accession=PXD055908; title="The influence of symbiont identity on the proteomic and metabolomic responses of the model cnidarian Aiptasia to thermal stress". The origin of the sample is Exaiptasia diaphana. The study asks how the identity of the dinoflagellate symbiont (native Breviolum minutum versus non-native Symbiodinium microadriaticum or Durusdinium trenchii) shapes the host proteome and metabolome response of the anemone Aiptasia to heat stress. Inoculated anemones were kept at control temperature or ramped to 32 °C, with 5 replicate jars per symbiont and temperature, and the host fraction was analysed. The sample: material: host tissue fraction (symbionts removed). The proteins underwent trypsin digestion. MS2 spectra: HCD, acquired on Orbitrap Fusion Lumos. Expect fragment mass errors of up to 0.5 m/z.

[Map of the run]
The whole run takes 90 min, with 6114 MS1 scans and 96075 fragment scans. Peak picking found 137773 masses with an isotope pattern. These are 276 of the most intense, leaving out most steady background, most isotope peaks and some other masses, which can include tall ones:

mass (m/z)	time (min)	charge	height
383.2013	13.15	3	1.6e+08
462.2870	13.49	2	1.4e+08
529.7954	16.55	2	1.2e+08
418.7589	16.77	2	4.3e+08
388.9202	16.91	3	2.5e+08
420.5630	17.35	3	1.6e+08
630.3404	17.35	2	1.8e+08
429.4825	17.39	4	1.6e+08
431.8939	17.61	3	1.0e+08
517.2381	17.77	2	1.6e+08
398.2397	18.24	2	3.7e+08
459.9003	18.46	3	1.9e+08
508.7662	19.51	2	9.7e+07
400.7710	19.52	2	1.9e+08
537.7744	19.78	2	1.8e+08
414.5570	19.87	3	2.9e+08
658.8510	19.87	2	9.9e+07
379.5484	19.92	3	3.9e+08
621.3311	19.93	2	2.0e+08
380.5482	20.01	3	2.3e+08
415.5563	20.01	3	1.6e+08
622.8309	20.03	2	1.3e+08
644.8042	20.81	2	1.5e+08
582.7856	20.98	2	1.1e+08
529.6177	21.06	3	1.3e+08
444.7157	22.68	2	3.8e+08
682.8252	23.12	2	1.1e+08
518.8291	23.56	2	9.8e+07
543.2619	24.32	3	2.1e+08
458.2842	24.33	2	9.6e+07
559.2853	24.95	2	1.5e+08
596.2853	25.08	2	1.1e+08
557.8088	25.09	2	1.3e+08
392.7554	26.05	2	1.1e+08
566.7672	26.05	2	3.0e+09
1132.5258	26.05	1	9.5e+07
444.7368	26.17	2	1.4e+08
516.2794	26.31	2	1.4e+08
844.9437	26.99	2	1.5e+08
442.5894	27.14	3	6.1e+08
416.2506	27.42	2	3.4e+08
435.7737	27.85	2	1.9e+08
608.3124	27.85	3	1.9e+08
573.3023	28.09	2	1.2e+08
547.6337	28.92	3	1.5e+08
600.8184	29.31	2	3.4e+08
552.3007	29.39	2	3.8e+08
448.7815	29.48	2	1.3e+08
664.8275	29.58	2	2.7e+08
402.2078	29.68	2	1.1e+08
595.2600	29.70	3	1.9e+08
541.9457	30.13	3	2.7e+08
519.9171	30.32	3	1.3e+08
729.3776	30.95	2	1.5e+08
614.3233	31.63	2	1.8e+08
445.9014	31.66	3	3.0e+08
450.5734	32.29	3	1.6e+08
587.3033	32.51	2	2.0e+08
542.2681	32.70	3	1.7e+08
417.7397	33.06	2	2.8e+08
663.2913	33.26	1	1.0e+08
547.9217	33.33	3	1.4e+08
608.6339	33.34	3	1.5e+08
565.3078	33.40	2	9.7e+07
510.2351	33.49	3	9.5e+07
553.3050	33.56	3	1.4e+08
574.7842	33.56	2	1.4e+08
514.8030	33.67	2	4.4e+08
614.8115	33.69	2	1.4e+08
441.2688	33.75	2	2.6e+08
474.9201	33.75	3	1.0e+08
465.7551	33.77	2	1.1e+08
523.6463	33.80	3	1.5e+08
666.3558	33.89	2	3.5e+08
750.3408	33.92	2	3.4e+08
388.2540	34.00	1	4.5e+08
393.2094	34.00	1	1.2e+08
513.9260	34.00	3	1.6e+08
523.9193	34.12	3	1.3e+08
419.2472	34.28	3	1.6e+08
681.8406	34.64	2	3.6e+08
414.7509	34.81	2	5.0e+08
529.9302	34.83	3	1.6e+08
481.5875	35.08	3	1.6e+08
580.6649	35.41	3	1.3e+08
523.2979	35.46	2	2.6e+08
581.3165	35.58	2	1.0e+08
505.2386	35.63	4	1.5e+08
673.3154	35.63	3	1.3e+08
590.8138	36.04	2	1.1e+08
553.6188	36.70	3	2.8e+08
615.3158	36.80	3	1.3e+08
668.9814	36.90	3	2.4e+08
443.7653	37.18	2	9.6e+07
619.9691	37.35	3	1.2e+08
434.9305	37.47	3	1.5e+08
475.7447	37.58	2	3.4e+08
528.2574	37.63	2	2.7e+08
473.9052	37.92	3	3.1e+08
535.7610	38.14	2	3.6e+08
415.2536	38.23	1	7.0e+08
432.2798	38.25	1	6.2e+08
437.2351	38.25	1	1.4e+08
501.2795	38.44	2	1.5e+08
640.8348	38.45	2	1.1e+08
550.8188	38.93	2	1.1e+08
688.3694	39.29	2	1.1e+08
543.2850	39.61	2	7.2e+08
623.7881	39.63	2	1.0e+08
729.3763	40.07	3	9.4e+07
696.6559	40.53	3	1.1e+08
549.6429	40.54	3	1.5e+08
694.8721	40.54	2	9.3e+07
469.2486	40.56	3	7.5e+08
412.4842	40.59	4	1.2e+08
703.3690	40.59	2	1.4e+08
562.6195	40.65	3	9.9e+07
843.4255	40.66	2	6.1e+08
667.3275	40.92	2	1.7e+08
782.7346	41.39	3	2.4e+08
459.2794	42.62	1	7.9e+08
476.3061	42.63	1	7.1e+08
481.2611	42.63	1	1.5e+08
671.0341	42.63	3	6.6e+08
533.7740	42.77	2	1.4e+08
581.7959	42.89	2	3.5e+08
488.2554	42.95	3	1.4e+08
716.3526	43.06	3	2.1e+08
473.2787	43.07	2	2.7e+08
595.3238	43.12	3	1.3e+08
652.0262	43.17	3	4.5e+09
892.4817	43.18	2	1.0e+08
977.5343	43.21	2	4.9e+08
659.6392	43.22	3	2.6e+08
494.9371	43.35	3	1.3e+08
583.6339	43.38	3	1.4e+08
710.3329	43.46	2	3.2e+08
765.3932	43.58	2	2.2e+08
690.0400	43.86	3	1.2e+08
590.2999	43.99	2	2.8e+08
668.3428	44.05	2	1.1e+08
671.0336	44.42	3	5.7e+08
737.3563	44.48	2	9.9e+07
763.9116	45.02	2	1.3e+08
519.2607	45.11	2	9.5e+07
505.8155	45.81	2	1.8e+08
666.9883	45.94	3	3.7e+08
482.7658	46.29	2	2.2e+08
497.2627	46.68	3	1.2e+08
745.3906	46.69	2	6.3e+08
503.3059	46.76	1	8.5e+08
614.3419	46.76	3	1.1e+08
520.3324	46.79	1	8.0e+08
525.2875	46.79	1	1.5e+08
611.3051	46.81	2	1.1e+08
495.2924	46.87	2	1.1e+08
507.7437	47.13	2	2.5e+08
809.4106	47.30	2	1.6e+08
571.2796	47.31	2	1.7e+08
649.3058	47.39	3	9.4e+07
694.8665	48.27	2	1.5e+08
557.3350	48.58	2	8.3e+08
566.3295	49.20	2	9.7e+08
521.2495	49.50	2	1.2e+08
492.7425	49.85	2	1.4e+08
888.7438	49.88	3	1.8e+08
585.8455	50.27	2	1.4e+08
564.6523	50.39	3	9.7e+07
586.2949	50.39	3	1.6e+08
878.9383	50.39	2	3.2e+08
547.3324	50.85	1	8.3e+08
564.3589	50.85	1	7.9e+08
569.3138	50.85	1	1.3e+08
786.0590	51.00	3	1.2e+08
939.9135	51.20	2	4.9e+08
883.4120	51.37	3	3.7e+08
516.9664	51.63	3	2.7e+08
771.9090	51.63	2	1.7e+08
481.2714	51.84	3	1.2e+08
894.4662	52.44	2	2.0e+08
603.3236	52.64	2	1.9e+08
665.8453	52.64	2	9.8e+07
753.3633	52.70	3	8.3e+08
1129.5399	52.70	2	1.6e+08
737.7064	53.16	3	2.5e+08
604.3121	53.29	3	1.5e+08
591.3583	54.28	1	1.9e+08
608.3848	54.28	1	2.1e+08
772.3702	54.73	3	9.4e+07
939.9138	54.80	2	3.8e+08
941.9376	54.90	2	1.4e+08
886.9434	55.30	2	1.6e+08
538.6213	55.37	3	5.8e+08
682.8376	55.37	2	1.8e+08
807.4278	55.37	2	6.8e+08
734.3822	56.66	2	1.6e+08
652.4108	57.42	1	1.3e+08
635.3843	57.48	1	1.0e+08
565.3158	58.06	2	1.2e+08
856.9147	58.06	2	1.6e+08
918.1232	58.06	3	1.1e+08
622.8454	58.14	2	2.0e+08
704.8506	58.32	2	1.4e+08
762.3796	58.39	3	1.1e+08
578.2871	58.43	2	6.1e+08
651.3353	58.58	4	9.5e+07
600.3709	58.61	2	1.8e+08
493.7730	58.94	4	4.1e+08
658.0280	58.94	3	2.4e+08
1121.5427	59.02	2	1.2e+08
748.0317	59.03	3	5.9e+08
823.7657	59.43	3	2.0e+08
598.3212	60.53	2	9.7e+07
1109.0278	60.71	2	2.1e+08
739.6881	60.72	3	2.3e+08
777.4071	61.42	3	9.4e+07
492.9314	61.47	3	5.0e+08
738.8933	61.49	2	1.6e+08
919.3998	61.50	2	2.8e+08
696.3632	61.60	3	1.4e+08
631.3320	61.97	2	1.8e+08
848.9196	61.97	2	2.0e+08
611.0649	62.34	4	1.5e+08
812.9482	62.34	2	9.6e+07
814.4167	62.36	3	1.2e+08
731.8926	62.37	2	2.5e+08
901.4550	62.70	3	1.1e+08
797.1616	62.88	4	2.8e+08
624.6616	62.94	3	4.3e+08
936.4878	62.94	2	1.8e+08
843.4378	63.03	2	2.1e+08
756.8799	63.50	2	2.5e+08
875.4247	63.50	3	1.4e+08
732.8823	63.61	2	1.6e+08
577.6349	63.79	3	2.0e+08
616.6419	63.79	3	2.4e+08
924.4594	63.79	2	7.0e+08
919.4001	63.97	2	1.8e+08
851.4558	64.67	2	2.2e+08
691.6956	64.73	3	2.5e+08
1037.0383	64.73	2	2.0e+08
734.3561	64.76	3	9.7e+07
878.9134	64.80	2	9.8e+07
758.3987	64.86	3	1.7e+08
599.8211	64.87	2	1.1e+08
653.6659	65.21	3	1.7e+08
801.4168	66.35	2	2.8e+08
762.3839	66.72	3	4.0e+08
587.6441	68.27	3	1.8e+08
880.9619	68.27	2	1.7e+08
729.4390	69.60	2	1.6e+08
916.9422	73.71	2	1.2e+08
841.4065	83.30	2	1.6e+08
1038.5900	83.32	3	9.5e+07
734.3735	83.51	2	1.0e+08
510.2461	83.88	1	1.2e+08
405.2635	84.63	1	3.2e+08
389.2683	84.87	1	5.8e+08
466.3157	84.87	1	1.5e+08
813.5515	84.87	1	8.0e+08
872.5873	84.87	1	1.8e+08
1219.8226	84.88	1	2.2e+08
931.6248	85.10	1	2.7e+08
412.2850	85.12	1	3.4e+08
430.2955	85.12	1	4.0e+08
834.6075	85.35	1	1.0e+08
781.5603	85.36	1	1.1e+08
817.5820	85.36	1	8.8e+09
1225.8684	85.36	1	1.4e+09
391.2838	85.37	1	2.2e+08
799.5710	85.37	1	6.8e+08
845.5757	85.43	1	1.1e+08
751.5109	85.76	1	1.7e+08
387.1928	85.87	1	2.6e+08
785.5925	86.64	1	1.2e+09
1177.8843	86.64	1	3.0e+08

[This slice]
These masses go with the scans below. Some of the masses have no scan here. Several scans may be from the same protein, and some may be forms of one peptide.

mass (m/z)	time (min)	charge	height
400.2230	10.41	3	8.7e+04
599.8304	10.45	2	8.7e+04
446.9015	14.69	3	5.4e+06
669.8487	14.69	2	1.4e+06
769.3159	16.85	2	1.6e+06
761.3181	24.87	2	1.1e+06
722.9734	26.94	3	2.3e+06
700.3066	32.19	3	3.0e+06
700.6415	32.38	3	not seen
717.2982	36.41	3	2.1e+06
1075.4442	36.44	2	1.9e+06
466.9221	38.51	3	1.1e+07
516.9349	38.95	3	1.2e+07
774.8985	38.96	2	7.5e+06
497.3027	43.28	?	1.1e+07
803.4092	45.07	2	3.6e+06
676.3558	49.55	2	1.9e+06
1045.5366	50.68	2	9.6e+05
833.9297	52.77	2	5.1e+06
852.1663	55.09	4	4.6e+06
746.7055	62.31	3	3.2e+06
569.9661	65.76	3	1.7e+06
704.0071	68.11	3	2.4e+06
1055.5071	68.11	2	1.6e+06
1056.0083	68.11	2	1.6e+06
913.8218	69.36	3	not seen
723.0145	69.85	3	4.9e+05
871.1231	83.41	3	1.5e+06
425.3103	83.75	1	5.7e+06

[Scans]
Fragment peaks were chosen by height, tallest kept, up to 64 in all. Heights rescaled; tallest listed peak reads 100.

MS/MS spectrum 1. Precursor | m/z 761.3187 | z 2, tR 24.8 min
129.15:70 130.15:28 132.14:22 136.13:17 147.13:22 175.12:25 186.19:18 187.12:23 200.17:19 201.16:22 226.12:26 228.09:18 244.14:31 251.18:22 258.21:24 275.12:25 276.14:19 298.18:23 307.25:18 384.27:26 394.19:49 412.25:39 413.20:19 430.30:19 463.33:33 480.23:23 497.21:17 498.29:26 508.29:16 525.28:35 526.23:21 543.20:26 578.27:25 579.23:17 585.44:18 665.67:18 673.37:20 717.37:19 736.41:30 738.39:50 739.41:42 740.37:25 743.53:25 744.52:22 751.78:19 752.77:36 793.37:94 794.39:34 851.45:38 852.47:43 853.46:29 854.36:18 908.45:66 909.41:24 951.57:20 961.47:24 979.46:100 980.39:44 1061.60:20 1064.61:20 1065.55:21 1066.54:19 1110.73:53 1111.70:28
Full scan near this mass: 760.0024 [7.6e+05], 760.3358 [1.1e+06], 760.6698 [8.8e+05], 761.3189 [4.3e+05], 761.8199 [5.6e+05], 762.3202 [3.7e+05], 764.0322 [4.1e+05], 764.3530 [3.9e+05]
Ranked matches:
  EGENIADGPNMSC[Carbamidomethyl]K, very strong, 99%
Peak annotations: 129.15 -> y1-H2O, 147.13 -> y1, 187.12 -> b2, 298.18 -> b3-H2O, 307.25 -> y2, 394.19 -> y3, 412.25 -> b4-H2O, 430.30 -> b4, 508.29 -> y4-NH3, 525.28 -> y4, 543.20 -> b5, 736.41 -> y6, 752.77 -> prec-H2O(2+), 793.37 -> y7, 794.39 -> y7 iso1, 908.45 -> y8, 909.41 -> y8 iso1, 961.47 -> y9-H2O, 979.46 -> y9, 980.39 -> y9 iso1

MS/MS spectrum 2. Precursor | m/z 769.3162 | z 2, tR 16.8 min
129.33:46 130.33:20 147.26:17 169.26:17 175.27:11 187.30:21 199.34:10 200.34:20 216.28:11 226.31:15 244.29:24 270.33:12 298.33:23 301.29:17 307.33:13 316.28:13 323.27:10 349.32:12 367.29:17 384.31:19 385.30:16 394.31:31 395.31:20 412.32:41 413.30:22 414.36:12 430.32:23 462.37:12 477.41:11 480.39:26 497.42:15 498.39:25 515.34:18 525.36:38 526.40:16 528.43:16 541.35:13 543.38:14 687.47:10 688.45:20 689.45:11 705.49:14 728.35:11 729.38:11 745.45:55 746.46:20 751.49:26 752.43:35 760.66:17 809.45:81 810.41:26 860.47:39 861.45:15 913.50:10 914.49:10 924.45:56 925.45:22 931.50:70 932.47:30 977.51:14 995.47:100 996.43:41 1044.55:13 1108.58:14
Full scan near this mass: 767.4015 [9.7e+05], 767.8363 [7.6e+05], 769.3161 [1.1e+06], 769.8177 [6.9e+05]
Relative to scan 1, the neutral mass is about 15.99 Da heavier. Recurring here: scan 1's b2, b4, b5, y1, y2 and y3. Moved by the same mass: that scan's y4 to 541.35, y6 to 752.43, y7 to 809.45, y8 to 924.45, y9 to 995.47.
Ranked matches:
  EGENIADGPNM[Oxidation]SC[Carbamidomethyl]K, very strong, 99%
Peak annotations: 147.26 -> y1, 169.26 -> b2-H2O, 187.30 -> b2, 307.33 -> y2, 316.28 -> b3, 394.31 -> y3, 412.32 -> b4-H2O, 430.32 -> b4, 498.39 -> y9(2+), 515.34 -> a5, 525.36 -> b5-H2O, 541.35 -> y4, 543.38 -> b5, 729.38 -> b7, 752.43 -> y6, 760.66 -> prec-H2O(2+), 809.45 -> y7, 810.41 -> y7 iso1, 924.45 -> y8, 925.45 -> y8 iso1, 977.51 -> y9-H2O, 995.47 -> y9, 996.43 -> y9 iso1, 1108.58 -> y10

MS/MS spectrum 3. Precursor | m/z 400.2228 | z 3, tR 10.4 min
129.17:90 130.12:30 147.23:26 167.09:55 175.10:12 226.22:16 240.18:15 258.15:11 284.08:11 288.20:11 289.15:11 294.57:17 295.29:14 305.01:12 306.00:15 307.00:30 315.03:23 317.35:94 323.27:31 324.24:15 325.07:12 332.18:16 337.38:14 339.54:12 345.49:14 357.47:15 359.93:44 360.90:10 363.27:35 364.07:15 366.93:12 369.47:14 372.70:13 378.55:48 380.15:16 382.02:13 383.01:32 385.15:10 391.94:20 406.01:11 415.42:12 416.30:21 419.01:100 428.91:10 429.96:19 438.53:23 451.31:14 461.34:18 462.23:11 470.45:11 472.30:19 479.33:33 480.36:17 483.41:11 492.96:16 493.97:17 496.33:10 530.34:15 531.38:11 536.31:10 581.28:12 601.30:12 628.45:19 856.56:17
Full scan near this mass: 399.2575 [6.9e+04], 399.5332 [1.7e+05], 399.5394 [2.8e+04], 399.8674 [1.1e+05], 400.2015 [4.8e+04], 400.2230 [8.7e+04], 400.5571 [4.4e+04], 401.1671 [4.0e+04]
Ranked matches:
  VDKGGNPDKIR, very strong, 99%
Peak annotations: 175.10 -> y1, 288.20 -> y2, 315.03 -> y5(2+), 416.30 -> y3, 428.91 -> y8(2+), 492.96 -> y9(2+), 628.45 -> y5, 856.56 -> y8

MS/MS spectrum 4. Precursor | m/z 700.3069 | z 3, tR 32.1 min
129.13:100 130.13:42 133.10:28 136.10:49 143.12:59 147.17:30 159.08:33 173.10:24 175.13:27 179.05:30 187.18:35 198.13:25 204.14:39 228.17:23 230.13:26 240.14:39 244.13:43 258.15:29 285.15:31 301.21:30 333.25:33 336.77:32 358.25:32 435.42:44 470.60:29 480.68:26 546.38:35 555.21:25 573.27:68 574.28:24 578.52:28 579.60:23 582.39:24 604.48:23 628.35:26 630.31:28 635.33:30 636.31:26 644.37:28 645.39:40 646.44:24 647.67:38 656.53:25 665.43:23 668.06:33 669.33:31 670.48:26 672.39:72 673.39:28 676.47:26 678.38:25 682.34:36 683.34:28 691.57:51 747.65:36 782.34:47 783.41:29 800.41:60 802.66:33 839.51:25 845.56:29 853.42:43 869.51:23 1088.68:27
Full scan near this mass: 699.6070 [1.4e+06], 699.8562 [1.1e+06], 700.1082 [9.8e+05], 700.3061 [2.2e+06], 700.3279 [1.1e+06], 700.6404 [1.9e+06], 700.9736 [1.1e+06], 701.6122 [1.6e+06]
Ranked matches:
  HYASNVQC[Carbamidomethyl]ASQAFNDKVC[Carbamidomethyl], very strong, 99%
Peak annotations: 136.10 -> imm(Y), 179.05 -> y1, 230.13 -> b4(2+), 301.21 -> b2, 336.77 -> b6(2+), 480.68 -> b8(2+), 555.21 -> b5-H2O, 573.27 -> b5, 574.28 -> b5 iso1, 635.33 -> y5, 644.37 -> a6, 672.39 -> b6, 673.39 -> b6 iso1, 782.34 -> y6, 800.41 -> b7, 853.42 -> y7

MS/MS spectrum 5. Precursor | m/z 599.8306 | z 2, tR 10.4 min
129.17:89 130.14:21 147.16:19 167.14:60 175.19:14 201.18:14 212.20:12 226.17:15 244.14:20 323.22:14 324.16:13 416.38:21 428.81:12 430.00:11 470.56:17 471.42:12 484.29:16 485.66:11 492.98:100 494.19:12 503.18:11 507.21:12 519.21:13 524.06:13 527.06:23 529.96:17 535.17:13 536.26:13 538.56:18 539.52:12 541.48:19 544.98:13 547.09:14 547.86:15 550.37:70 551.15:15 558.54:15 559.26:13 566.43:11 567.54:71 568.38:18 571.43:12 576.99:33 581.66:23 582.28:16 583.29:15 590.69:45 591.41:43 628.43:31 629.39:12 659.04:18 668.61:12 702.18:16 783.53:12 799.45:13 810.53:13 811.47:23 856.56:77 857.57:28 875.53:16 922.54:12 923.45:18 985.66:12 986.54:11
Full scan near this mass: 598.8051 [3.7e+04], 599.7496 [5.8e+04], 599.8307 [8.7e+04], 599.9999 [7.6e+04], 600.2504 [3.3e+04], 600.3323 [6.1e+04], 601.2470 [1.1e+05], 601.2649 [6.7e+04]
Same neutral mass as scan 3, in a different charge state and at about the same time. Shared peaks include scan 3's y1, y3, y5, y8, y8(2+) and y9(2+).
Ranked matches:
  VDKGGNPDKIR, very strong, 99%
Peak annotations: 175.19 -> y1, 416.38 -> y3, 428.81 -> y8(2+), 492.98 -> y9(2+), 550.37 -> y10(2+), 571.43 -> b6, 590.69 -> prec-H2O(2+), 628.43 -> y5, 629.39 -> y5 iso1, 783.53 -> b8, 799.45 -> y7, 856.56 -> y8, 857.57 -> y8 iso1

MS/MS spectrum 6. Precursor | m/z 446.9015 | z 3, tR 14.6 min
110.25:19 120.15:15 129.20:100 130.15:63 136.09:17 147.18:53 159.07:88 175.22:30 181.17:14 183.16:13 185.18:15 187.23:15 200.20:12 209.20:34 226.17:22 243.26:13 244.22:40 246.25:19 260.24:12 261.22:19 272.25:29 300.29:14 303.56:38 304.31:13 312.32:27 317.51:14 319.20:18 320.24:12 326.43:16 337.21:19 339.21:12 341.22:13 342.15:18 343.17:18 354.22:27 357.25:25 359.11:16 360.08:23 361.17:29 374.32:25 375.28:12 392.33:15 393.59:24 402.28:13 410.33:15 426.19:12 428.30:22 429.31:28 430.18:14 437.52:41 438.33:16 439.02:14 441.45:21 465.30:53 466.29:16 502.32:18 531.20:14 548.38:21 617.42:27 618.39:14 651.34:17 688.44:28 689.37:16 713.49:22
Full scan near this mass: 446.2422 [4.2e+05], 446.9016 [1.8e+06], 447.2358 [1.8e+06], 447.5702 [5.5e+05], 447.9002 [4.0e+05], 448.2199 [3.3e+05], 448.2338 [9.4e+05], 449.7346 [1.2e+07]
Ranked matches:
  HAQQWADKLNK, very strong, 99%
Peak annotations: 129.20 -> y1-H2O, 147.18 -> y1, 159.07 -> imm(W), 181.17 -> a2, 209.20 -> b2, 244.22 -> y2-NH3, 261.22 -> y2, 319.20 -> b3-H2O, 326.43 -> b5(2+), 337.21 -> b3, 357.25 -> y3-NH3, 374.32 -> y3, 437.52 -> y7(2+), 465.30 -> b4, 466.29 -> b4 iso1, 617.42 -> y5, 618.39 -> y5 iso1, 651.34 -> b5, 688.44 -> y6, 689.37 -> y6 iso1

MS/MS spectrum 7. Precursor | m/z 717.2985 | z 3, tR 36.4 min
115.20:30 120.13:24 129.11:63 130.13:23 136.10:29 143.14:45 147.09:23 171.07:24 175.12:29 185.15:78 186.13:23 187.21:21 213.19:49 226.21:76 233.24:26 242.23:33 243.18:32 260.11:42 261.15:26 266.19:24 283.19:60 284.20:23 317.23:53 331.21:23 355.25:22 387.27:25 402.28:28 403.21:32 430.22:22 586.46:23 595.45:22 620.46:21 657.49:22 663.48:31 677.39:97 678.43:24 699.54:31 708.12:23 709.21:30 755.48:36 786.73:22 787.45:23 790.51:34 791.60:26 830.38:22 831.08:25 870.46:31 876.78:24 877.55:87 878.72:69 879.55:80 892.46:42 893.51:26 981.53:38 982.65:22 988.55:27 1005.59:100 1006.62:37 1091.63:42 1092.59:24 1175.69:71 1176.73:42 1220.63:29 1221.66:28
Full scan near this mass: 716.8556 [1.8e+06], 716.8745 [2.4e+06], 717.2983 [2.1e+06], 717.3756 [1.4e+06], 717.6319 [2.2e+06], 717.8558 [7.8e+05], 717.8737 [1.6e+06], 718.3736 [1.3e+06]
Ranked matches:
  [Gln->pyro-Glu]-QGPQPSGTTC[Carbamidomethyl]NFHC[Carbamidomethyl]SEGFR, very strong, 99%
Peak annotations: 120.13 -> imm(F), 175.12 -> y1, 266.19 -> b3, 586.46 -> y15(3+), 595.45 -> y5, 657.49 -> y10(2+), 708.12 -> y11(2+), 755.48 -> y6, 786.73 -> y13(2+), 830.38 -> y14(2+), 892.46 -> y7, 893.51 -> y7 iso1, 988.55 -> b18(2+)

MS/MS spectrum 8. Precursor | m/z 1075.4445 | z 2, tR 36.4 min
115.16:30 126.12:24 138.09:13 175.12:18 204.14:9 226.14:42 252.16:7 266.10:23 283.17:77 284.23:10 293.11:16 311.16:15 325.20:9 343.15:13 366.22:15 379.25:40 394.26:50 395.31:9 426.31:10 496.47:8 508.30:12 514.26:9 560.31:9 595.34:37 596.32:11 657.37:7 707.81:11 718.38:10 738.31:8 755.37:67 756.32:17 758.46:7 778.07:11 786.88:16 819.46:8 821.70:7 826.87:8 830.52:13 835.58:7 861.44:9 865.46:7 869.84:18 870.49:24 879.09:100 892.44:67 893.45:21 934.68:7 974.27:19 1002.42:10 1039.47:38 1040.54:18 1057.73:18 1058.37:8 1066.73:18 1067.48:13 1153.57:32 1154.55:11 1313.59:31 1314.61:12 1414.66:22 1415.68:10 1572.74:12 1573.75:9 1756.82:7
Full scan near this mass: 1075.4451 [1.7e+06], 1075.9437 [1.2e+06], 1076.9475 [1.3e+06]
Same neutral mass as scan 7, at another charge and at about the same time. Shared peaks include scan 7's y1, y5, y6, y7, y10(2+), y11(2+), y13(2+) and y14(2+).
Ranked matches:
  [Gln->pyro-Glu]-QGPQPSGTTC[Carbamidomethyl]NFHC[Carbamidomethyl]SEGFR, very strong, 99%
Peak annotations: 175.12 -> y1, 266.10 -> b3, 366.22 -> a4, 379.25 -> y3, 394.26 -> b4, 395.31 -> b4 iso1, 508.30 -> y4, 560.31 -> b6-H2O, 595.34 -> y5, 596.32 -> y5 iso1, 657.37 -> y10(2+), 707.81 -> y11(2+), 718.38 -> b8-H2O, 738.31 -> y6-NH3, 755.37 -> y6, 756.32 -> y6 iso1, 758.46 -> y12(2+), 786.88 -> y13(2+), 819.46 -> b9-H2O, 830.52 -> y14(2+), 879.09 -> y15(2+), 892.44 -> y7, 893.45 -> y7 iso1, 1039.47 -> y8, 1040.54 -> y8 iso1, 1066.73 -> prec-H2O(2+), 1153.57 -> y9, 1154.55 -> y9 iso1, 1313.59 -> y10, 1314.61 -> y10 iso1, 1414.66 -> y11, 1415.68 -> y11 iso1, 1572.74 -> y13, 1573.75 -> y13 iso1, 1756.82 -> y15

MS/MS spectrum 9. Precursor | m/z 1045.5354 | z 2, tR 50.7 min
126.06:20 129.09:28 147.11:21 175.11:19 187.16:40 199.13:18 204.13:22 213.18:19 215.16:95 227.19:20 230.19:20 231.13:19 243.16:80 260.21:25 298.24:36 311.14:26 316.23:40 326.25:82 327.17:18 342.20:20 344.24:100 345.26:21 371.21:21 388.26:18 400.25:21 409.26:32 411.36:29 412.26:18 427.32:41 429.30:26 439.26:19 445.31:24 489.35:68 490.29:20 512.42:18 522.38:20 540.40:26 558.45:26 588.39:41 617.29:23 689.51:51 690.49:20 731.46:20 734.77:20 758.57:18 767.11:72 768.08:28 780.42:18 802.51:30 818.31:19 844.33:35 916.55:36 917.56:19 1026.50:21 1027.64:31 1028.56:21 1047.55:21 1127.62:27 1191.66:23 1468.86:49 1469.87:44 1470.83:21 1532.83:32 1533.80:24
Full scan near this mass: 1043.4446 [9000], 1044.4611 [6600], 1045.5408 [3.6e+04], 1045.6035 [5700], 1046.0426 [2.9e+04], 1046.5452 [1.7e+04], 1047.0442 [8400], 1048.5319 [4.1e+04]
Ranked matches:
  LETLTPEDM[Oxidation]QNLTVTQIK, very strong, 99%
Peak annotations: 129.09 -> y1-H2O, 147.11 -> y1, 215.16 -> a2, 243.16 -> b2, 260.21 -> y2, 316.23 -> a3, 326.25 -> b3-H2O, 344.24 -> b3, 371.21 -> y3-NH3, 388.26 -> y3, 429.30 -> a4, 439.26 -> b4-H2O, 489.35 -> y4, 490.29 -> y4 iso1, 540.40 -> b5-H2O, 558.45 -> b5, 588.39 -> y5, 689.51 -> y6, 690.49 -> y6 iso1, 767.11 -> y13(2+), 802.51 -> y7, 916.55 -> y8, 917.56 -> y8 iso1, 1027.64 -> y9-NH3, 1028.56 -> y9-NH3 iso1, 1191.66 -> y10, 1532.83 -> y13, 1533.80 -> y13 iso1

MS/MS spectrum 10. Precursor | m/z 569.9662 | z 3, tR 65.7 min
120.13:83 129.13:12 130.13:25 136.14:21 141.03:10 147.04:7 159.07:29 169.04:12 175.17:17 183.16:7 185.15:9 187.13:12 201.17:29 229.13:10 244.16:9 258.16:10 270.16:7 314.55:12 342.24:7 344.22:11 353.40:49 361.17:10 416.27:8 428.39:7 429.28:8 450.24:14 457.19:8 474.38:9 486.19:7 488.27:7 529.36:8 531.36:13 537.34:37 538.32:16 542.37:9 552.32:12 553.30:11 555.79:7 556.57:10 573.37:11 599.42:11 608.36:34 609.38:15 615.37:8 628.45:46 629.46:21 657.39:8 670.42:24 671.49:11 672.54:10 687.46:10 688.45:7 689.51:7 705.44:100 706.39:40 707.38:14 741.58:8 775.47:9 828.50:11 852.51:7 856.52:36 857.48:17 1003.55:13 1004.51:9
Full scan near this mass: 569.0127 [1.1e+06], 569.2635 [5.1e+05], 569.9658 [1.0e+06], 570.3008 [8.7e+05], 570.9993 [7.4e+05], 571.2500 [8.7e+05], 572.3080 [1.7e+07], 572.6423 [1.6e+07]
Ranked matches:
  KLDLEAWFPASGAFR, very strong, 99%
Peak annotations: 120.13 -> imm(F), 159.07 -> imm(W), 175.17 -> y1, 353.40 -> y7(2+), 450.24 -> y4, 537.34 -> y5, 538.32 -> y5 iso1, 599.42 -> b5, 608.36 -> y6, 609.38 -> y6 iso1, 670.42 -> b6, 671.49 -> b6 iso1, 705.44 -> y7, 706.39 -> y7 iso1, 852.51 -> y8, 856.52 -> b7, 857.48 -> b7 iso1, 1003.55 -> b8, 1004.51 -> b8 iso1

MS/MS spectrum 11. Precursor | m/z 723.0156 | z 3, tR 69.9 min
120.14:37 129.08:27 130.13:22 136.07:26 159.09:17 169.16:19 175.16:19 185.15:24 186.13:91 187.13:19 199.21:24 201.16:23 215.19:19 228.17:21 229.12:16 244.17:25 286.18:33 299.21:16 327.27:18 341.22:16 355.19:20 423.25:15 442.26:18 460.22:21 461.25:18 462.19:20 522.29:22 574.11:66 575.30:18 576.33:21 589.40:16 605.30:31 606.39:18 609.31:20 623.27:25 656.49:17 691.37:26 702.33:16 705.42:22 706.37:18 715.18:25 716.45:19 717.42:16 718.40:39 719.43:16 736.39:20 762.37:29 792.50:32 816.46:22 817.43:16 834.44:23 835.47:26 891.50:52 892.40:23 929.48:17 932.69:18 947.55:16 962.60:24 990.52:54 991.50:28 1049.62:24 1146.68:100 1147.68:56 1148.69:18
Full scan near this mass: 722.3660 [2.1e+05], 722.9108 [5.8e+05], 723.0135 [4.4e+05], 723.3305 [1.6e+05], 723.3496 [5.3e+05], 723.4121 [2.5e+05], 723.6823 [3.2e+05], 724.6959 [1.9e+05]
Ranked matches:
  [Carbamidomethyl]-YSDVTLVDQVVEADSQWR, weak, 55%
  YSD[Carbamidomethyl]VTLVDQVVEADSQWR, very weak, 10%
  something unlisted, very weak, 35%
The peaks do not settle the modification site.
Peak annotations (top candidate): 136.07 -> imm(Y), 159.09 -> imm(W), 175.16 -> y1, 423.25 -> b3, 522.29 -> b4, 576.33 -> y4, 589.40 -> b10(2+), 605.30 -> b5-H2O, 609.31 -> y10(2+), 623.27 -> b5, 691.37 -> y5, 716.45 -> y12(2+), 718.40 -> b6-H2O, 719.43 -> b6-H2O iso1, 736.39 -> b6, 762.37 -> y6, 835.47 -> b7, 891.50 -> y7, 892.40 -> y7 iso1, 990.52 -> y8, 991.50 -> y8 iso1

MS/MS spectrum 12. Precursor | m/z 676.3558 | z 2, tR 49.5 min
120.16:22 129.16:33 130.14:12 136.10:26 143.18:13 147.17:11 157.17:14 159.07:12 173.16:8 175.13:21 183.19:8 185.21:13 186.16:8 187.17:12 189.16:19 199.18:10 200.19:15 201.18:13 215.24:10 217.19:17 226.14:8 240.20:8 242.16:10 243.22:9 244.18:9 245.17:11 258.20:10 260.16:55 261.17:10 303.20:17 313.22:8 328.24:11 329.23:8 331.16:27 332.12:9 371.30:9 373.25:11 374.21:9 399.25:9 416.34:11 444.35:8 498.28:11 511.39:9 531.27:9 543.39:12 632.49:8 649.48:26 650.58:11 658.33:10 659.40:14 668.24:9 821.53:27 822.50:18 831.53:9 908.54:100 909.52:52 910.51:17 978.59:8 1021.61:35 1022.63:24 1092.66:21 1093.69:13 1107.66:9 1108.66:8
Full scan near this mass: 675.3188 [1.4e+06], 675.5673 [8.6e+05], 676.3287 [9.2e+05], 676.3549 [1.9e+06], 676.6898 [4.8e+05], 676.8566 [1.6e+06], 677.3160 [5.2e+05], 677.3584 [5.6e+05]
Ranked matches:
  MGAAISGDYLVVR, very strong, 99%
Peak annotations: 136.10 -> imm(Y), 157.17 -> y1-H2O, 175.13 -> y1, 189.16 -> b2, 242.16 -> b3-H2O, 260.16 -> b3, 303.20 -> a4, 313.22 -> b4-H2O, 331.16 -> b4, 373.25 -> y3, 416.34 -> a5, 444.35 -> b5, 511.39 -> y9(2+), 531.27 -> b6, 649.48 -> y5, 650.58 -> y5 iso1, 821.53 -> y7, 822.50 -> y7 iso1, 908.54 -> y8, 909.52 -> y8 iso1, 1021.61 -> y9, 1022.63 -> y9 iso1, 1092.66 -> y10, 1093.69 -> y10 iso1

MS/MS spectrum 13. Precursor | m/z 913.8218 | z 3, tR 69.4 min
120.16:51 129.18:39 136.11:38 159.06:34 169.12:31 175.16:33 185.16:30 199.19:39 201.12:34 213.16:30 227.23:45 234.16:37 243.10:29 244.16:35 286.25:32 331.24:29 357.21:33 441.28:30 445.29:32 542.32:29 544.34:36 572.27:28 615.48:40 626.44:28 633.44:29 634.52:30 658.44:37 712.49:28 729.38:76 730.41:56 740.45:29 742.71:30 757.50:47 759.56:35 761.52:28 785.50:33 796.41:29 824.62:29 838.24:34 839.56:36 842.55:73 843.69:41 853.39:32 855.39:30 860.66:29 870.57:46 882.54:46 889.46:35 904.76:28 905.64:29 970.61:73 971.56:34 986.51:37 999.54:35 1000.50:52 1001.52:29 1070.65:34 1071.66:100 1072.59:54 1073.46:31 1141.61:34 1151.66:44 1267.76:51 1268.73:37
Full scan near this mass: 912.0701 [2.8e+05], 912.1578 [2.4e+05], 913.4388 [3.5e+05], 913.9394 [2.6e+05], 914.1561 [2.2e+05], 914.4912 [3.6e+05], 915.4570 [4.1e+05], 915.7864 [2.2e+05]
Ranked matches:
  KDLSTIVLEAASEDPVTQLNAVQAAR, very strong, 99%
Peak annotations: 175.16 -> y1, 244.16 -> b2, 357.21 -> b3, 445.29 -> y4, 544.34 -> y5, 615.48 -> y6, 634.52 -> y12(2+), 658.44 -> b6, 712.49 -> y7-NH3, 729.38 -> y7, 740.45 -> b7-NH3, 757.50 -> b7, 785.50 -> b15(2+), 824.62 -> y8-H2O, 842.55 -> y8, 843.69 -> y8 iso1, 870.57 -> b8, 970.61 -> y9, 971.56 -> y9 iso1, 999.54 -> b9, 1070.65 -> b10, 1071.66 -> y10, 1072.59 -> y10 iso1, 1141.61 -> b11, 1267.76 -> y12, 1268.73 -> y12 iso1

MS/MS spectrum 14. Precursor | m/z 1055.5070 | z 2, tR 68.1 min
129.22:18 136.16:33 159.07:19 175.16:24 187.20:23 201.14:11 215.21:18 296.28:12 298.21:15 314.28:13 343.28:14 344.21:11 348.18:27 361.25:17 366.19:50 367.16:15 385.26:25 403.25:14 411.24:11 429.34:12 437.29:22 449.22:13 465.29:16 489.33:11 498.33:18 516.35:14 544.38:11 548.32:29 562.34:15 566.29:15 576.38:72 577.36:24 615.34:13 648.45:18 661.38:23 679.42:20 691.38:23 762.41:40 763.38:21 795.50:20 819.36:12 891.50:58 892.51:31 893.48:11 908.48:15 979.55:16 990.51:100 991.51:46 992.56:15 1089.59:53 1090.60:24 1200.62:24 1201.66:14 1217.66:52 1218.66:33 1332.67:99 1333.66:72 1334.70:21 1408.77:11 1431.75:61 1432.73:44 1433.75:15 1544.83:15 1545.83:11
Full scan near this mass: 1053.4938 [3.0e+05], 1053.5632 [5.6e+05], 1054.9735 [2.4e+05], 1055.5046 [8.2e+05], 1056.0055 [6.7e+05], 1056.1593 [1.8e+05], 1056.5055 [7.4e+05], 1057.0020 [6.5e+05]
Ranked matches:
  YSDVTLVDQVVEADSQWR, very strong, 99%
Peak annotations: 159.07 -> imm(W), 175.16 -> y1, 343.28 -> y2-H2O, 348.18 -> b3-H2O, 361.25 -> y2, 366.19 -> b3, 367.16 -> b3 iso1, 437.29 -> a4, 465.29 -> b4, 489.33 -> y3, 548.32 -> b5-H2O, 566.29 -> b5, 576.38 -> y4, 577.36 -> y4 iso1, 661.38 -> b6-H2O, 679.42 -> b6, 691.38 -> y5, 762.41 -> y6, 763.38 -> y6 iso1, 891.50 -> y7, 892.51 -> y7 iso1, 893.48 -> b8, 990.51 -> y8, 991.51 -> y8 iso1, 1089.59 -> y9, 1090.60 -> y9 iso1, 1200.62 -> y10-NH3, 1217.66 -> y10, 1218.66 -> y10 iso1, 1332.67 -> y11, 1333.66 -> y11 iso1, 1431.75 -> y12, 1432.73 -> y12 iso1, 1544.83 -> y13, 1545.83 -> y13 iso1

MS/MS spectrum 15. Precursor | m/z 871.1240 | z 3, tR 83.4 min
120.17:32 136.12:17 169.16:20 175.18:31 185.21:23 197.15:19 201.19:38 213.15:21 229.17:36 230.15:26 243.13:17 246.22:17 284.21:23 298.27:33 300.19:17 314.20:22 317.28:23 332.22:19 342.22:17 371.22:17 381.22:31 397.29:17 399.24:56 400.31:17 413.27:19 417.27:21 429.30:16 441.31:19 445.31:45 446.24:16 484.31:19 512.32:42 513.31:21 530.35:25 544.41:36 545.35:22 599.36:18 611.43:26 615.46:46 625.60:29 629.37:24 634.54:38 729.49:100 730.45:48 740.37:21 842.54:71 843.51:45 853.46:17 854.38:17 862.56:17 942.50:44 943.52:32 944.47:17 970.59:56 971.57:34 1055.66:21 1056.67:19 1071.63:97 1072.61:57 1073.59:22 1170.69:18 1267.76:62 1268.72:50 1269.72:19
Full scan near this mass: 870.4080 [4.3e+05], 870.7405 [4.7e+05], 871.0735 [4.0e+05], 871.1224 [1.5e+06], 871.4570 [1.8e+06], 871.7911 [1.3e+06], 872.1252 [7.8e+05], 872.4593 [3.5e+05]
Compared with scan 13, this peptide measures about 128.09 Da lighter. Recurring here: scan 13's y4, y5, y7, y8, y9, y10, y12 and y12(2+). Shifted by that mass: that scan's b3 to 229.17 (b2 here), b6 to 530.35 (b5 here), b7 to 629.37 (b6 here).
Ranked matches:
  DLSTIVLEAASEDPVTQLNAVQAAR, very strong, 99%
Peak annotations: 175.18 -> y1, 201.19 -> a2, 229.17 -> b2, 246.22 -> y2, 300.19 -> y3-NH3, 317.28 -> y3, 399.24 -> b4-H2O, 400.31 -> b4-H2O iso1, 417.27 -> b4, 445.31 -> y4, 446.24 -> y4 iso1, 512.32 -> b5-H2O, 530.35 -> b5, 544.41 -> y5, 611.43 -> b6-H2O, 615.46 -> y6 or b12(2+), 625.60 -> y12-H2O(2+), 629.37 -> b6, 634.54 -> y12(2+), 729.49 -> y7, 730.45 -> y7 iso1, 842.54 -> y8, 843.51 -> y8 iso1, 853.46 -> b8-H2O, 970.59 -> y9, 971.57 -> y9 iso1, 1071.63 -> y10, 1072.61 -> y10 iso1, 1170.69 -> y11, 1267.76 -> y12, 1268.72 -> y12 iso1

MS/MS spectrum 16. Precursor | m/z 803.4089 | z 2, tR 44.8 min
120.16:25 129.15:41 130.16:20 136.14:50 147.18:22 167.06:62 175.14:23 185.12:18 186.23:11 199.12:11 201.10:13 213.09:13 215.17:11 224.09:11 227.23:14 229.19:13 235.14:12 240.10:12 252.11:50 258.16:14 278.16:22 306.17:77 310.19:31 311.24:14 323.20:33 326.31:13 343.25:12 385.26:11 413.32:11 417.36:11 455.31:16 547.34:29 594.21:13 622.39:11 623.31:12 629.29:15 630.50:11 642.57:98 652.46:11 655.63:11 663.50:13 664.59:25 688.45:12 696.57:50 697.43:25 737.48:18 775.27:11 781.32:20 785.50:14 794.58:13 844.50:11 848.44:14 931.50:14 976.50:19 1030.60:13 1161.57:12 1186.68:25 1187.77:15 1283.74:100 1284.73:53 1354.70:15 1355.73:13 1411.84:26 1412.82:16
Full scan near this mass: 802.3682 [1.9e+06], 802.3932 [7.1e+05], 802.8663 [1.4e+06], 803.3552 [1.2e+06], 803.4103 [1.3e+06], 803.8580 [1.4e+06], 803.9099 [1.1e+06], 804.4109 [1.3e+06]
Ranked matches:
  [Carbamidomethyl]-HGAPPLQWDSTLAR, moderate, 65%
  H[Carbamidomethyl]GAPPLQWDSTLAR, very weak, 25%
The peaks do not settle the modification site.
Peak annotations (top candidate): 167.06 -> a1, 175.14 -> y1, 224.09 -> a2, 229.19 -> y2-NH3, 252.11 -> b2, 323.20 -> b3, 547.34 -> y5, 642.57 -> y11(2+), 794.58 -> prec-H2O(2+), 848.44 -> y7, 976.50 -> y8, 1186.68 -> y10, 1187.77 -> y10 iso1, 1283.74 -> y11, 1284.73 -> y11 iso1, 1354.70 -> y12, 1355.73 -> y12 iso1, 1411.84 -> y13, 1412.82 -> y13 iso1

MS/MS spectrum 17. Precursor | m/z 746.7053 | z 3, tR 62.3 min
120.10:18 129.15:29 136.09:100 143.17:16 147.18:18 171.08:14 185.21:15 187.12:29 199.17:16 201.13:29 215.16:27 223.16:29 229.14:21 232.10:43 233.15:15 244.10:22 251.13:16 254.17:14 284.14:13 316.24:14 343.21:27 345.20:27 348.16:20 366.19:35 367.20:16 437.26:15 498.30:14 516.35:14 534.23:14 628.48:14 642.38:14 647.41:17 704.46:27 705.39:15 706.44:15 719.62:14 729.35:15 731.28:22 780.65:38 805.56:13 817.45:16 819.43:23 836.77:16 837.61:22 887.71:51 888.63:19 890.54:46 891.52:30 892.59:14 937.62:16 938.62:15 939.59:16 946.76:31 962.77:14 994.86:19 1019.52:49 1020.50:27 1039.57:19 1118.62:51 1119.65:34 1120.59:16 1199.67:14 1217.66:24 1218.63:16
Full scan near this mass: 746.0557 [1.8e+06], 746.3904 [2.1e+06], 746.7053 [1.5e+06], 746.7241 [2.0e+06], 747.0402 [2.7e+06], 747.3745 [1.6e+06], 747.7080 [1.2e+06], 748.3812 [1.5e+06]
Compared with scan 14, the neutral mass is about 128.09 Da heavier. The peaks in common include that scan's b3. Moved by the same mass: scan 14's y4 to 704.46 (y5 here), y5 to 819.43 (y6 here), y6 to 890.54 (y7 here), y7 to 1019.52 (y8 here), y8 to 1118.62 (y9 here).
Ranked matches:
  YSDVTLVDQVVEADSQWRK, very strong, 99%
Peak annotations: 129.15 -> y1-H2O, 136.09 -> imm(Y), 147.18 -> y1, 223.16 -> a2, 251.13 -> b2, 348.16 -> b3-H2O, 366.19 -> b3, 437.26 -> a4, 704.46 -> y5, 705.39 -> y5 iso1, 780.65 -> y13(2+), 819.43 -> y6, 887.71 -> y15(2+), 890.54 -> y7, 891.52 -> y7 iso1, 994.86 -> y17(2+), 1019.52 -> y8, 1020.50 -> y8 iso1, 1118.62 -> y9, 1119.65 -> y9 iso1, 1199.67 -> y10-H2O, 1217.66 -> y10, 1218.63 -> y10 iso1

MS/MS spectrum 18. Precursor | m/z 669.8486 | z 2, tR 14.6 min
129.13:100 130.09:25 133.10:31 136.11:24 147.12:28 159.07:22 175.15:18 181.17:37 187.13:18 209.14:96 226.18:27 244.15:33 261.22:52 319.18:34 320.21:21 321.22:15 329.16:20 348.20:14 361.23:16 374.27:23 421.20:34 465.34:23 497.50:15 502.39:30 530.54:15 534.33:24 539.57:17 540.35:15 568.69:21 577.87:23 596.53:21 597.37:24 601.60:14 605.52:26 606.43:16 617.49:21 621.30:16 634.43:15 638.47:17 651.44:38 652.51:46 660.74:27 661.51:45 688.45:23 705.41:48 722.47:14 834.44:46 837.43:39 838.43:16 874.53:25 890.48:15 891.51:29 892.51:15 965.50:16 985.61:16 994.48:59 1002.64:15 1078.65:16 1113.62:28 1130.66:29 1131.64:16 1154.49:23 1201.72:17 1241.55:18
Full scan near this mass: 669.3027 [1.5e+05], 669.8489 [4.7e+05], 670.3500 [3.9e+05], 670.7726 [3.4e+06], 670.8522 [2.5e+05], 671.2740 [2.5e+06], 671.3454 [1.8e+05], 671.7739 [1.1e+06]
The same neutral mass as scan 6, in a different charge state and at about the same time. Shared peaks include scan 6's b2, b4, b5, y1, y2, y3, y5 and y6.
Ranked matches:
  HAQQWADKLNK, very strong, 99%
Peak annotations: 129.13 -> y1-H2O, 147.12 -> y1, 159.07 -> imm(W), 181.17 -> a2, 209.14 -> b2, 244.15 -> y2-NH3, 261.22 -> y2, 319.18 -> b3-H2O, 374.27 -> y3, 465.34 -> b4, 502.39 -> y4, 601.60 -> y10(2+), 617.49 -> y5, 651.44 -> b5, 688.45 -> y6, 705.41 -> b6-NH3, 722.47 -> b6, 837.43 -> b7, 838.43 -> b7 iso1, 874.53 -> y7, 965.50 -> b8, 985.61 -> y8-NH3, 1002.64 -> y8, 1078.65 -> b9, 1113.62 -> y9-NH3, 1130.66 -> y9, 1131.64 -> y9 iso1, 1201.72 -> y10

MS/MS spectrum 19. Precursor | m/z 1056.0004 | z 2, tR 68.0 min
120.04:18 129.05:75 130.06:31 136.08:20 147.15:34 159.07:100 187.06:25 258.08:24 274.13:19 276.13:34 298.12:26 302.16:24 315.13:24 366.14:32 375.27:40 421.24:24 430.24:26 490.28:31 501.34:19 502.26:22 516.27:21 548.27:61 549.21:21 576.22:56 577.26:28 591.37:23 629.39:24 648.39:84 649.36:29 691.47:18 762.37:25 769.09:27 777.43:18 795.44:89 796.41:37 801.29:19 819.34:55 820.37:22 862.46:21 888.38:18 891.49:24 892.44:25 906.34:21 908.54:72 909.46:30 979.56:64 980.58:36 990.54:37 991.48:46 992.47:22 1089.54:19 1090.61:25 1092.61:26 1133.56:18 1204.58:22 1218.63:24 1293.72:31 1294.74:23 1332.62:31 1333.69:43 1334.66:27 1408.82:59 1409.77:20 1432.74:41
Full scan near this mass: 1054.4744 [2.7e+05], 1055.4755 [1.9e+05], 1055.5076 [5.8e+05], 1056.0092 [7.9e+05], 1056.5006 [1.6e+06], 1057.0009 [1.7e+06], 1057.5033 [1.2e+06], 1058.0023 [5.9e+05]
Compared with scan 14, this peptide measures about 0.99 Da heavier. Shared peaks include that scan's b3, y4, y5, y6, y7, y8 and y9.
Ranked matches:
  YSDVTLVDQ[Deamidated]VVEADSQWR, strong, 95%
Peak annotations: 159.07 -> imm(W), 366.14 -> b3, 548.27 -> b5-H2O, 549.21 -> b5-H2O iso1, 576.22 -> y4, 577.26 -> y4 iso1, 691.47 -> y5, 762.37 -> y6, 891.49 -> y7, 990.54 -> y8, 1089.54 -> y9, 1218.63 -> y10, 1333.69 -> y11, 1334.66 -> y11 iso1, 1432.74 -> y12

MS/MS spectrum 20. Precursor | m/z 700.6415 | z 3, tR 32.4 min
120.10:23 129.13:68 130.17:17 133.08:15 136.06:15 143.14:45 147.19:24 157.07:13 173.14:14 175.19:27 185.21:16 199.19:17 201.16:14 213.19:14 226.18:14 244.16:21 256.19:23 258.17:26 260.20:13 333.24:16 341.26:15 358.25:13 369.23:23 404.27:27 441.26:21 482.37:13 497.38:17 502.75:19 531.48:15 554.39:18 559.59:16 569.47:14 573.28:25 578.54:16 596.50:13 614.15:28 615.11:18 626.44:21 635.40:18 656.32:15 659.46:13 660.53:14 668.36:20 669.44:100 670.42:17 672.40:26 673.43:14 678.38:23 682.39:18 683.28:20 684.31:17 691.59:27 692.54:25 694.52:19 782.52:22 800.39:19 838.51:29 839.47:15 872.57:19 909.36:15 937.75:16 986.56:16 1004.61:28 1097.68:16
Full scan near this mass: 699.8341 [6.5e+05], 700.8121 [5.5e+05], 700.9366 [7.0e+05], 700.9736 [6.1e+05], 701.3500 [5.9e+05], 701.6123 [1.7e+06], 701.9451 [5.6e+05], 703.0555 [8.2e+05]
Ranked matches:
  HYASNVQC[Carbamidomethyl]ASQAFNDKVC[Carbamidomethyl] as its M+1 isotope, very weak, 30%
  C[Carbamidomethyl]TNPPPQNGGDEC[Carbamidomethyl]GGLAVEK, very weak, 10%
  something unlisted, weak, 60%
More than one sequence is compatible with the scan.
Peak annotations (top candidate): 120.10 -> imm(F), 136.06 -> imm(Y), 260.20 -> y2-H2O, 441.26 -> b4-H2O, 573.28 -> b5, 635.40 -> y5, 659.46 -> b12(2+), 672.40 -> b6, 673.43 -> b6 iso1, 694.52 -> prec-H2O(3+), 782.52 -> y6 or b7-H2O, 800.39 -> b7

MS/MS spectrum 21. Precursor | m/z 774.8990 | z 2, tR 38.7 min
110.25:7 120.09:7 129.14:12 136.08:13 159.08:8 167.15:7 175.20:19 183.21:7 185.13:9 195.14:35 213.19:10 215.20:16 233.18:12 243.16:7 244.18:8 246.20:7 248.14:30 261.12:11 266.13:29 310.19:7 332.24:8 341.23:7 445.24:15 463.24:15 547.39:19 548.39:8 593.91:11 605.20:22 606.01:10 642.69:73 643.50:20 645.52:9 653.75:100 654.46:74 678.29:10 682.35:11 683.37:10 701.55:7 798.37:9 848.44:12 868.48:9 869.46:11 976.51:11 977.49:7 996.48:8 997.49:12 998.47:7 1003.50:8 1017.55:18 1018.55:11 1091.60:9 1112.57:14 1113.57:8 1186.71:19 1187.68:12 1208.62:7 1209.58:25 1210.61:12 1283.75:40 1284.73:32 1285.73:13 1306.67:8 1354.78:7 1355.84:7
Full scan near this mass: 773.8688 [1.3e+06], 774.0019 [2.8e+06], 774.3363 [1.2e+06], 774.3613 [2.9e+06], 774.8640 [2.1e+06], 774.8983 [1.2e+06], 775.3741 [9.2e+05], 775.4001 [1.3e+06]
Ranked matches:
  HGAPPLQWDSTLAR, very strong, 99%
Peak annotations: 159.08 -> imm(W), 167.15 -> a2, 175.20 -> y1, 195.14 -> b2, 246.20 -> y2, 248.14 -> b3-H2O, 266.13 -> b3, 341.23 -> y3-H2O, 547.39 -> y5, 548.39 -> y5 iso1, 593.91 -> y10(2+), 642.69 -> y11(2+), 701.55 -> b7, 848.44 -> y7, 869.46 -> b8-H2O, 976.51 -> y8, 977.49 -> y8 iso1, 1186.71 -> y10, 1187.68 -> y10 iso1, 1283.75 -> y11, 1284.73 -> y11 iso1, 1354.78 -> y12, 1355.84 -> y12 iso1

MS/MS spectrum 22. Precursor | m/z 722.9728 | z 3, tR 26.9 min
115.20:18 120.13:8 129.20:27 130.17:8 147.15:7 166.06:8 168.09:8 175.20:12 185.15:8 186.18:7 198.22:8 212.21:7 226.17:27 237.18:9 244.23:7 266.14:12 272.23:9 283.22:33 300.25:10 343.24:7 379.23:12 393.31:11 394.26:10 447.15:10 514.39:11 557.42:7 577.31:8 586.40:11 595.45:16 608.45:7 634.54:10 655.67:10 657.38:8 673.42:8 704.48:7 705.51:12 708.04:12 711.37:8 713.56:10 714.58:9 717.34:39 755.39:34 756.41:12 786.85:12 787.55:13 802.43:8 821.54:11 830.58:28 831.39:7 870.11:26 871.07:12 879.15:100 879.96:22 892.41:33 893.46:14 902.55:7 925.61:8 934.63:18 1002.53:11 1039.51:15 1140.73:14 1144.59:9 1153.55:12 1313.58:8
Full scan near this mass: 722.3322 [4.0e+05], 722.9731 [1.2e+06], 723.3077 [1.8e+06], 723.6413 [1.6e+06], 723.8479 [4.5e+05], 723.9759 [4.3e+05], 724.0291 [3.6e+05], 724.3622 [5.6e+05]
Against scan 8, this peptide measures about 17.02 Da heavier. Shared peaks include scan 8's y6, y7, y8, y9, y10, y10(2+), y11(2+) and y15(2+). Shifted by that mass: that scan's b3 to 283.22.
Ranked matches:
  QGPQPSGTTC[Carbamidomethyl]NFHC[Carbamidomethyl]SEGFR, very strong, 99%
Peak annotations: 120.13 -> imm(F), 168.09 -> b2-H2O, 175.20 -> y1, 186.18 -> b2, 266.14 -> b3-NH3, 283.22 -> b3, 379.23 -> y3, 393.31 -> b4-H2O, 586.40 -> y15(3+), 595.45 -> y5 or b6, 657.38 -> y10(2+), 708.04 -> y11(2+), 717.34 -> prec-H2O(3+), 755.39 -> y6, 756.41 -> y6 iso1, 786.85 -> y13(2+) or b14(2+), 821.54 -> b15-H2O(2+) or y14-H2O(2+), 830.58 -> y14(2+) or b15(2+), 870.11 -> y15-H2O(2+), 879.15 -> y15(2+), 892.41 -> y7, 893.46 -> y7 iso1, 1039.51 -> y8, 1153.55 -> y9, 1313.58 -> y10

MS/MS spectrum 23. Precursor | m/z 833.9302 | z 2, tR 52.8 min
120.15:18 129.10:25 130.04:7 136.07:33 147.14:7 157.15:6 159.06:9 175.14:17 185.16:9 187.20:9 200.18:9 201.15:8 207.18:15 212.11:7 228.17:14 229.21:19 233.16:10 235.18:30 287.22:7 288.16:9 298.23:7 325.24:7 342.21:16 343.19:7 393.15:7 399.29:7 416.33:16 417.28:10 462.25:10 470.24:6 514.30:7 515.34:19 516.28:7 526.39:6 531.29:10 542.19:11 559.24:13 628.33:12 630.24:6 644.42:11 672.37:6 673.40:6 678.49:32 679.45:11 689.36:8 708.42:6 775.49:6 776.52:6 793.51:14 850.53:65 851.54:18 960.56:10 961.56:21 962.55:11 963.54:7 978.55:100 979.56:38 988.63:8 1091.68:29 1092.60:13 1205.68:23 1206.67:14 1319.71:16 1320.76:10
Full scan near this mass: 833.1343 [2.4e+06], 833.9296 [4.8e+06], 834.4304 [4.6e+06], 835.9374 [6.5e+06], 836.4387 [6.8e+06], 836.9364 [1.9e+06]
Ranked matches:
  YALNNIQGDYVQLR, very strong, 99%
Peak annotations: 157.15 -> y1-H2O, 175.14 -> y1, 207.18 -> a2, 235.18 -> b2, 288.16 -> y2, 399.29 -> y3-NH3, 416.33 -> y3, 462.25 -> b4, 515.34 -> y4, 516.28 -> y4 iso1, 559.24 -> b5-NH3, 672.37 -> b6-NH3, 678.49 -> y5, 679.45 -> y5 iso1, 689.36 -> b6, 775.49 -> y6-H2O, 793.51 -> y6, 850.53 -> y7, 851.54 -> y7 iso1, 960.56 -> y8-H2O, 961.56 -> y8-NH3 or a9, 978.55 -> y8, 979.56 -> y8 iso1, 1091.68 -> y9, 1092.60 -> y9 iso1, 1205.68 -> y10, 1206.67 -> y10 iso1, 1319.71 -> y11, 1320.76 -> y11 iso1

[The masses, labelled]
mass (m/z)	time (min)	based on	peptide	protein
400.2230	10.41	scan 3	VDKGGNPDKIR	serine--tRNA ligase (A0A913XSN0)
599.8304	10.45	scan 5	VDKGGNPDKIR	serine--tRNA ligase (A0A913XSN0)
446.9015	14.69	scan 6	HAQQWADKLNK	SCP domain-containing protein (A0A913Z044)
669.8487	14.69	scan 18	HAQQWADKLNK	SCP domain-containing protein (A0A913Z044)
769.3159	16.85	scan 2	EGENIADGPNM[Oxidation]SC[Carbamidomethyl]K	SCP domain-containing protein (A0A913Z044)
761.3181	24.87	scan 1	EGENIADGPNMSC[Carbamidomethyl]K	SCP domain-containing protein (A0A913Z044)
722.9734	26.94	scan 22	QGPQPSGTTC[Carbamidomethyl]NFHC[Carbamidomethyl]SEGFR	ZP domain-containing protein (A0A913WWH9)
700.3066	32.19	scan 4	HYASNVQC[Carbamidomethyl]ASQAFNDKVC[Carbamidomethyl]	SCP domain-containing protein (A0A913Z044)
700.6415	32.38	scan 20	HYASNVQC[Carbamidomethyl]ASQAFNDKVC[Carbamidomethyl] as its M+1 isotope (only a guess)	SCP domain-containing protein (A0A913Z044), if the peptide is right
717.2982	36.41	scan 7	[Gln->pyro-Glu]-QGPQPSGTTC[Carbamidomethyl]NFHC[Carbamidomethyl]SEGFR	ZP domain-containing protein (A0A913WWH9)
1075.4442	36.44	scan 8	[Gln->pyro-Glu]-QGPQPSGTTC[Carbamidomethyl]NFHC[Carbamidomethyl]SEGFR	ZP domain-containing protein (A0A913WWH9)
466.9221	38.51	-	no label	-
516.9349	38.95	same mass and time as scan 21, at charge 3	HGAPPLQWDSTLAR	SCP domain-containing protein (A0A913Z044)
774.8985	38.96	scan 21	HGAPPLQWDSTLAR	SCP domain-containing protein (A0A913Z044)
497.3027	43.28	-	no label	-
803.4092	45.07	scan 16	[Carbamidomethyl]-HGAPPLQWDSTLAR (site uncertain)	SCP domain-containing protein (A0A913Z044)
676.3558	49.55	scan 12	MGAAISGDYLVVR	SCP domain-containing protein (A0A913Z044)
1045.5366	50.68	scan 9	LETLTPEDM[Oxidation]QNLTVTQIK	serine--tRNA ligase (A0A913XSN0)
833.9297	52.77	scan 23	YALNNIQGDYVQLR	ZP domain-containing protein (A0A913WWH9)
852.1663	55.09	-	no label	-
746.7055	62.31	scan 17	YSDVTLVDQVVEADSQWRK	serine--tRNA ligase (A0A913XSN0)
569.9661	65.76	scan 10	KLDLEAWFPASGAFR	serine--tRNA ligase (A0A913XSN0)
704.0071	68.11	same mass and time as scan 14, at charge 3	YSDVTLVDQVVEADSQWR	serine--tRNA ligase (A0A913XSN0)
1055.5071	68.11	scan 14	YSDVTLVDQVVEADSQWR	serine--tRNA ligase (A0A913XSN0)
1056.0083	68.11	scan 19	YSDVTLVDQ[Deamidated]VVEADSQWR	serine--tRNA ligase (A0A913XSN0)
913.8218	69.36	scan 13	KDLSTIVLEAASEDPVTQLNAVQAAR	Importin subunit alpha (A0A913XQC4)
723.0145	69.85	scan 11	[Carbamidomethyl]-YSDVTLVDQVVEADSQWR (uncertain)	serine--tRNA ligase (A0A913XSN0), if the peptide is right
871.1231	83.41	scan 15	DLSTIVLEAASEDPVTQLNAVQAAR	Importin subunit alpha (A0A913XQC4)
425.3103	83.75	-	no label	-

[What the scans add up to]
- Scans 1, 2, 4, 6, 12, 16, 18 and 21: 5 peptides of SCP domain-containing protein (A0A913Z044). These scans cover residues 37-61, 74-87, 132-144 and 154-171 of its 171 residues. Scan 20 may belong here too.
- Scans 3, 5, 9, 10, 14, 17 and 19: 5 peptides of serine--tRNA ligase (A0A913XSN0). These scans cover residues 41-51, 58-76, 119-136 and 404-418 of its 541 residues. Scan 11 may belong here too.
- Scans 7, 8, 22 and 23: 2 peptides of ZP domain-containing protein (A0A913WWH9). These scans cover residues 62-80 and 166-179 of its 560 residues.
- Scans 13 and 15: 2 peptides of Importin subunit alpha (A0A913XQC4). These scans cover residues 64-89 of its 514 residues.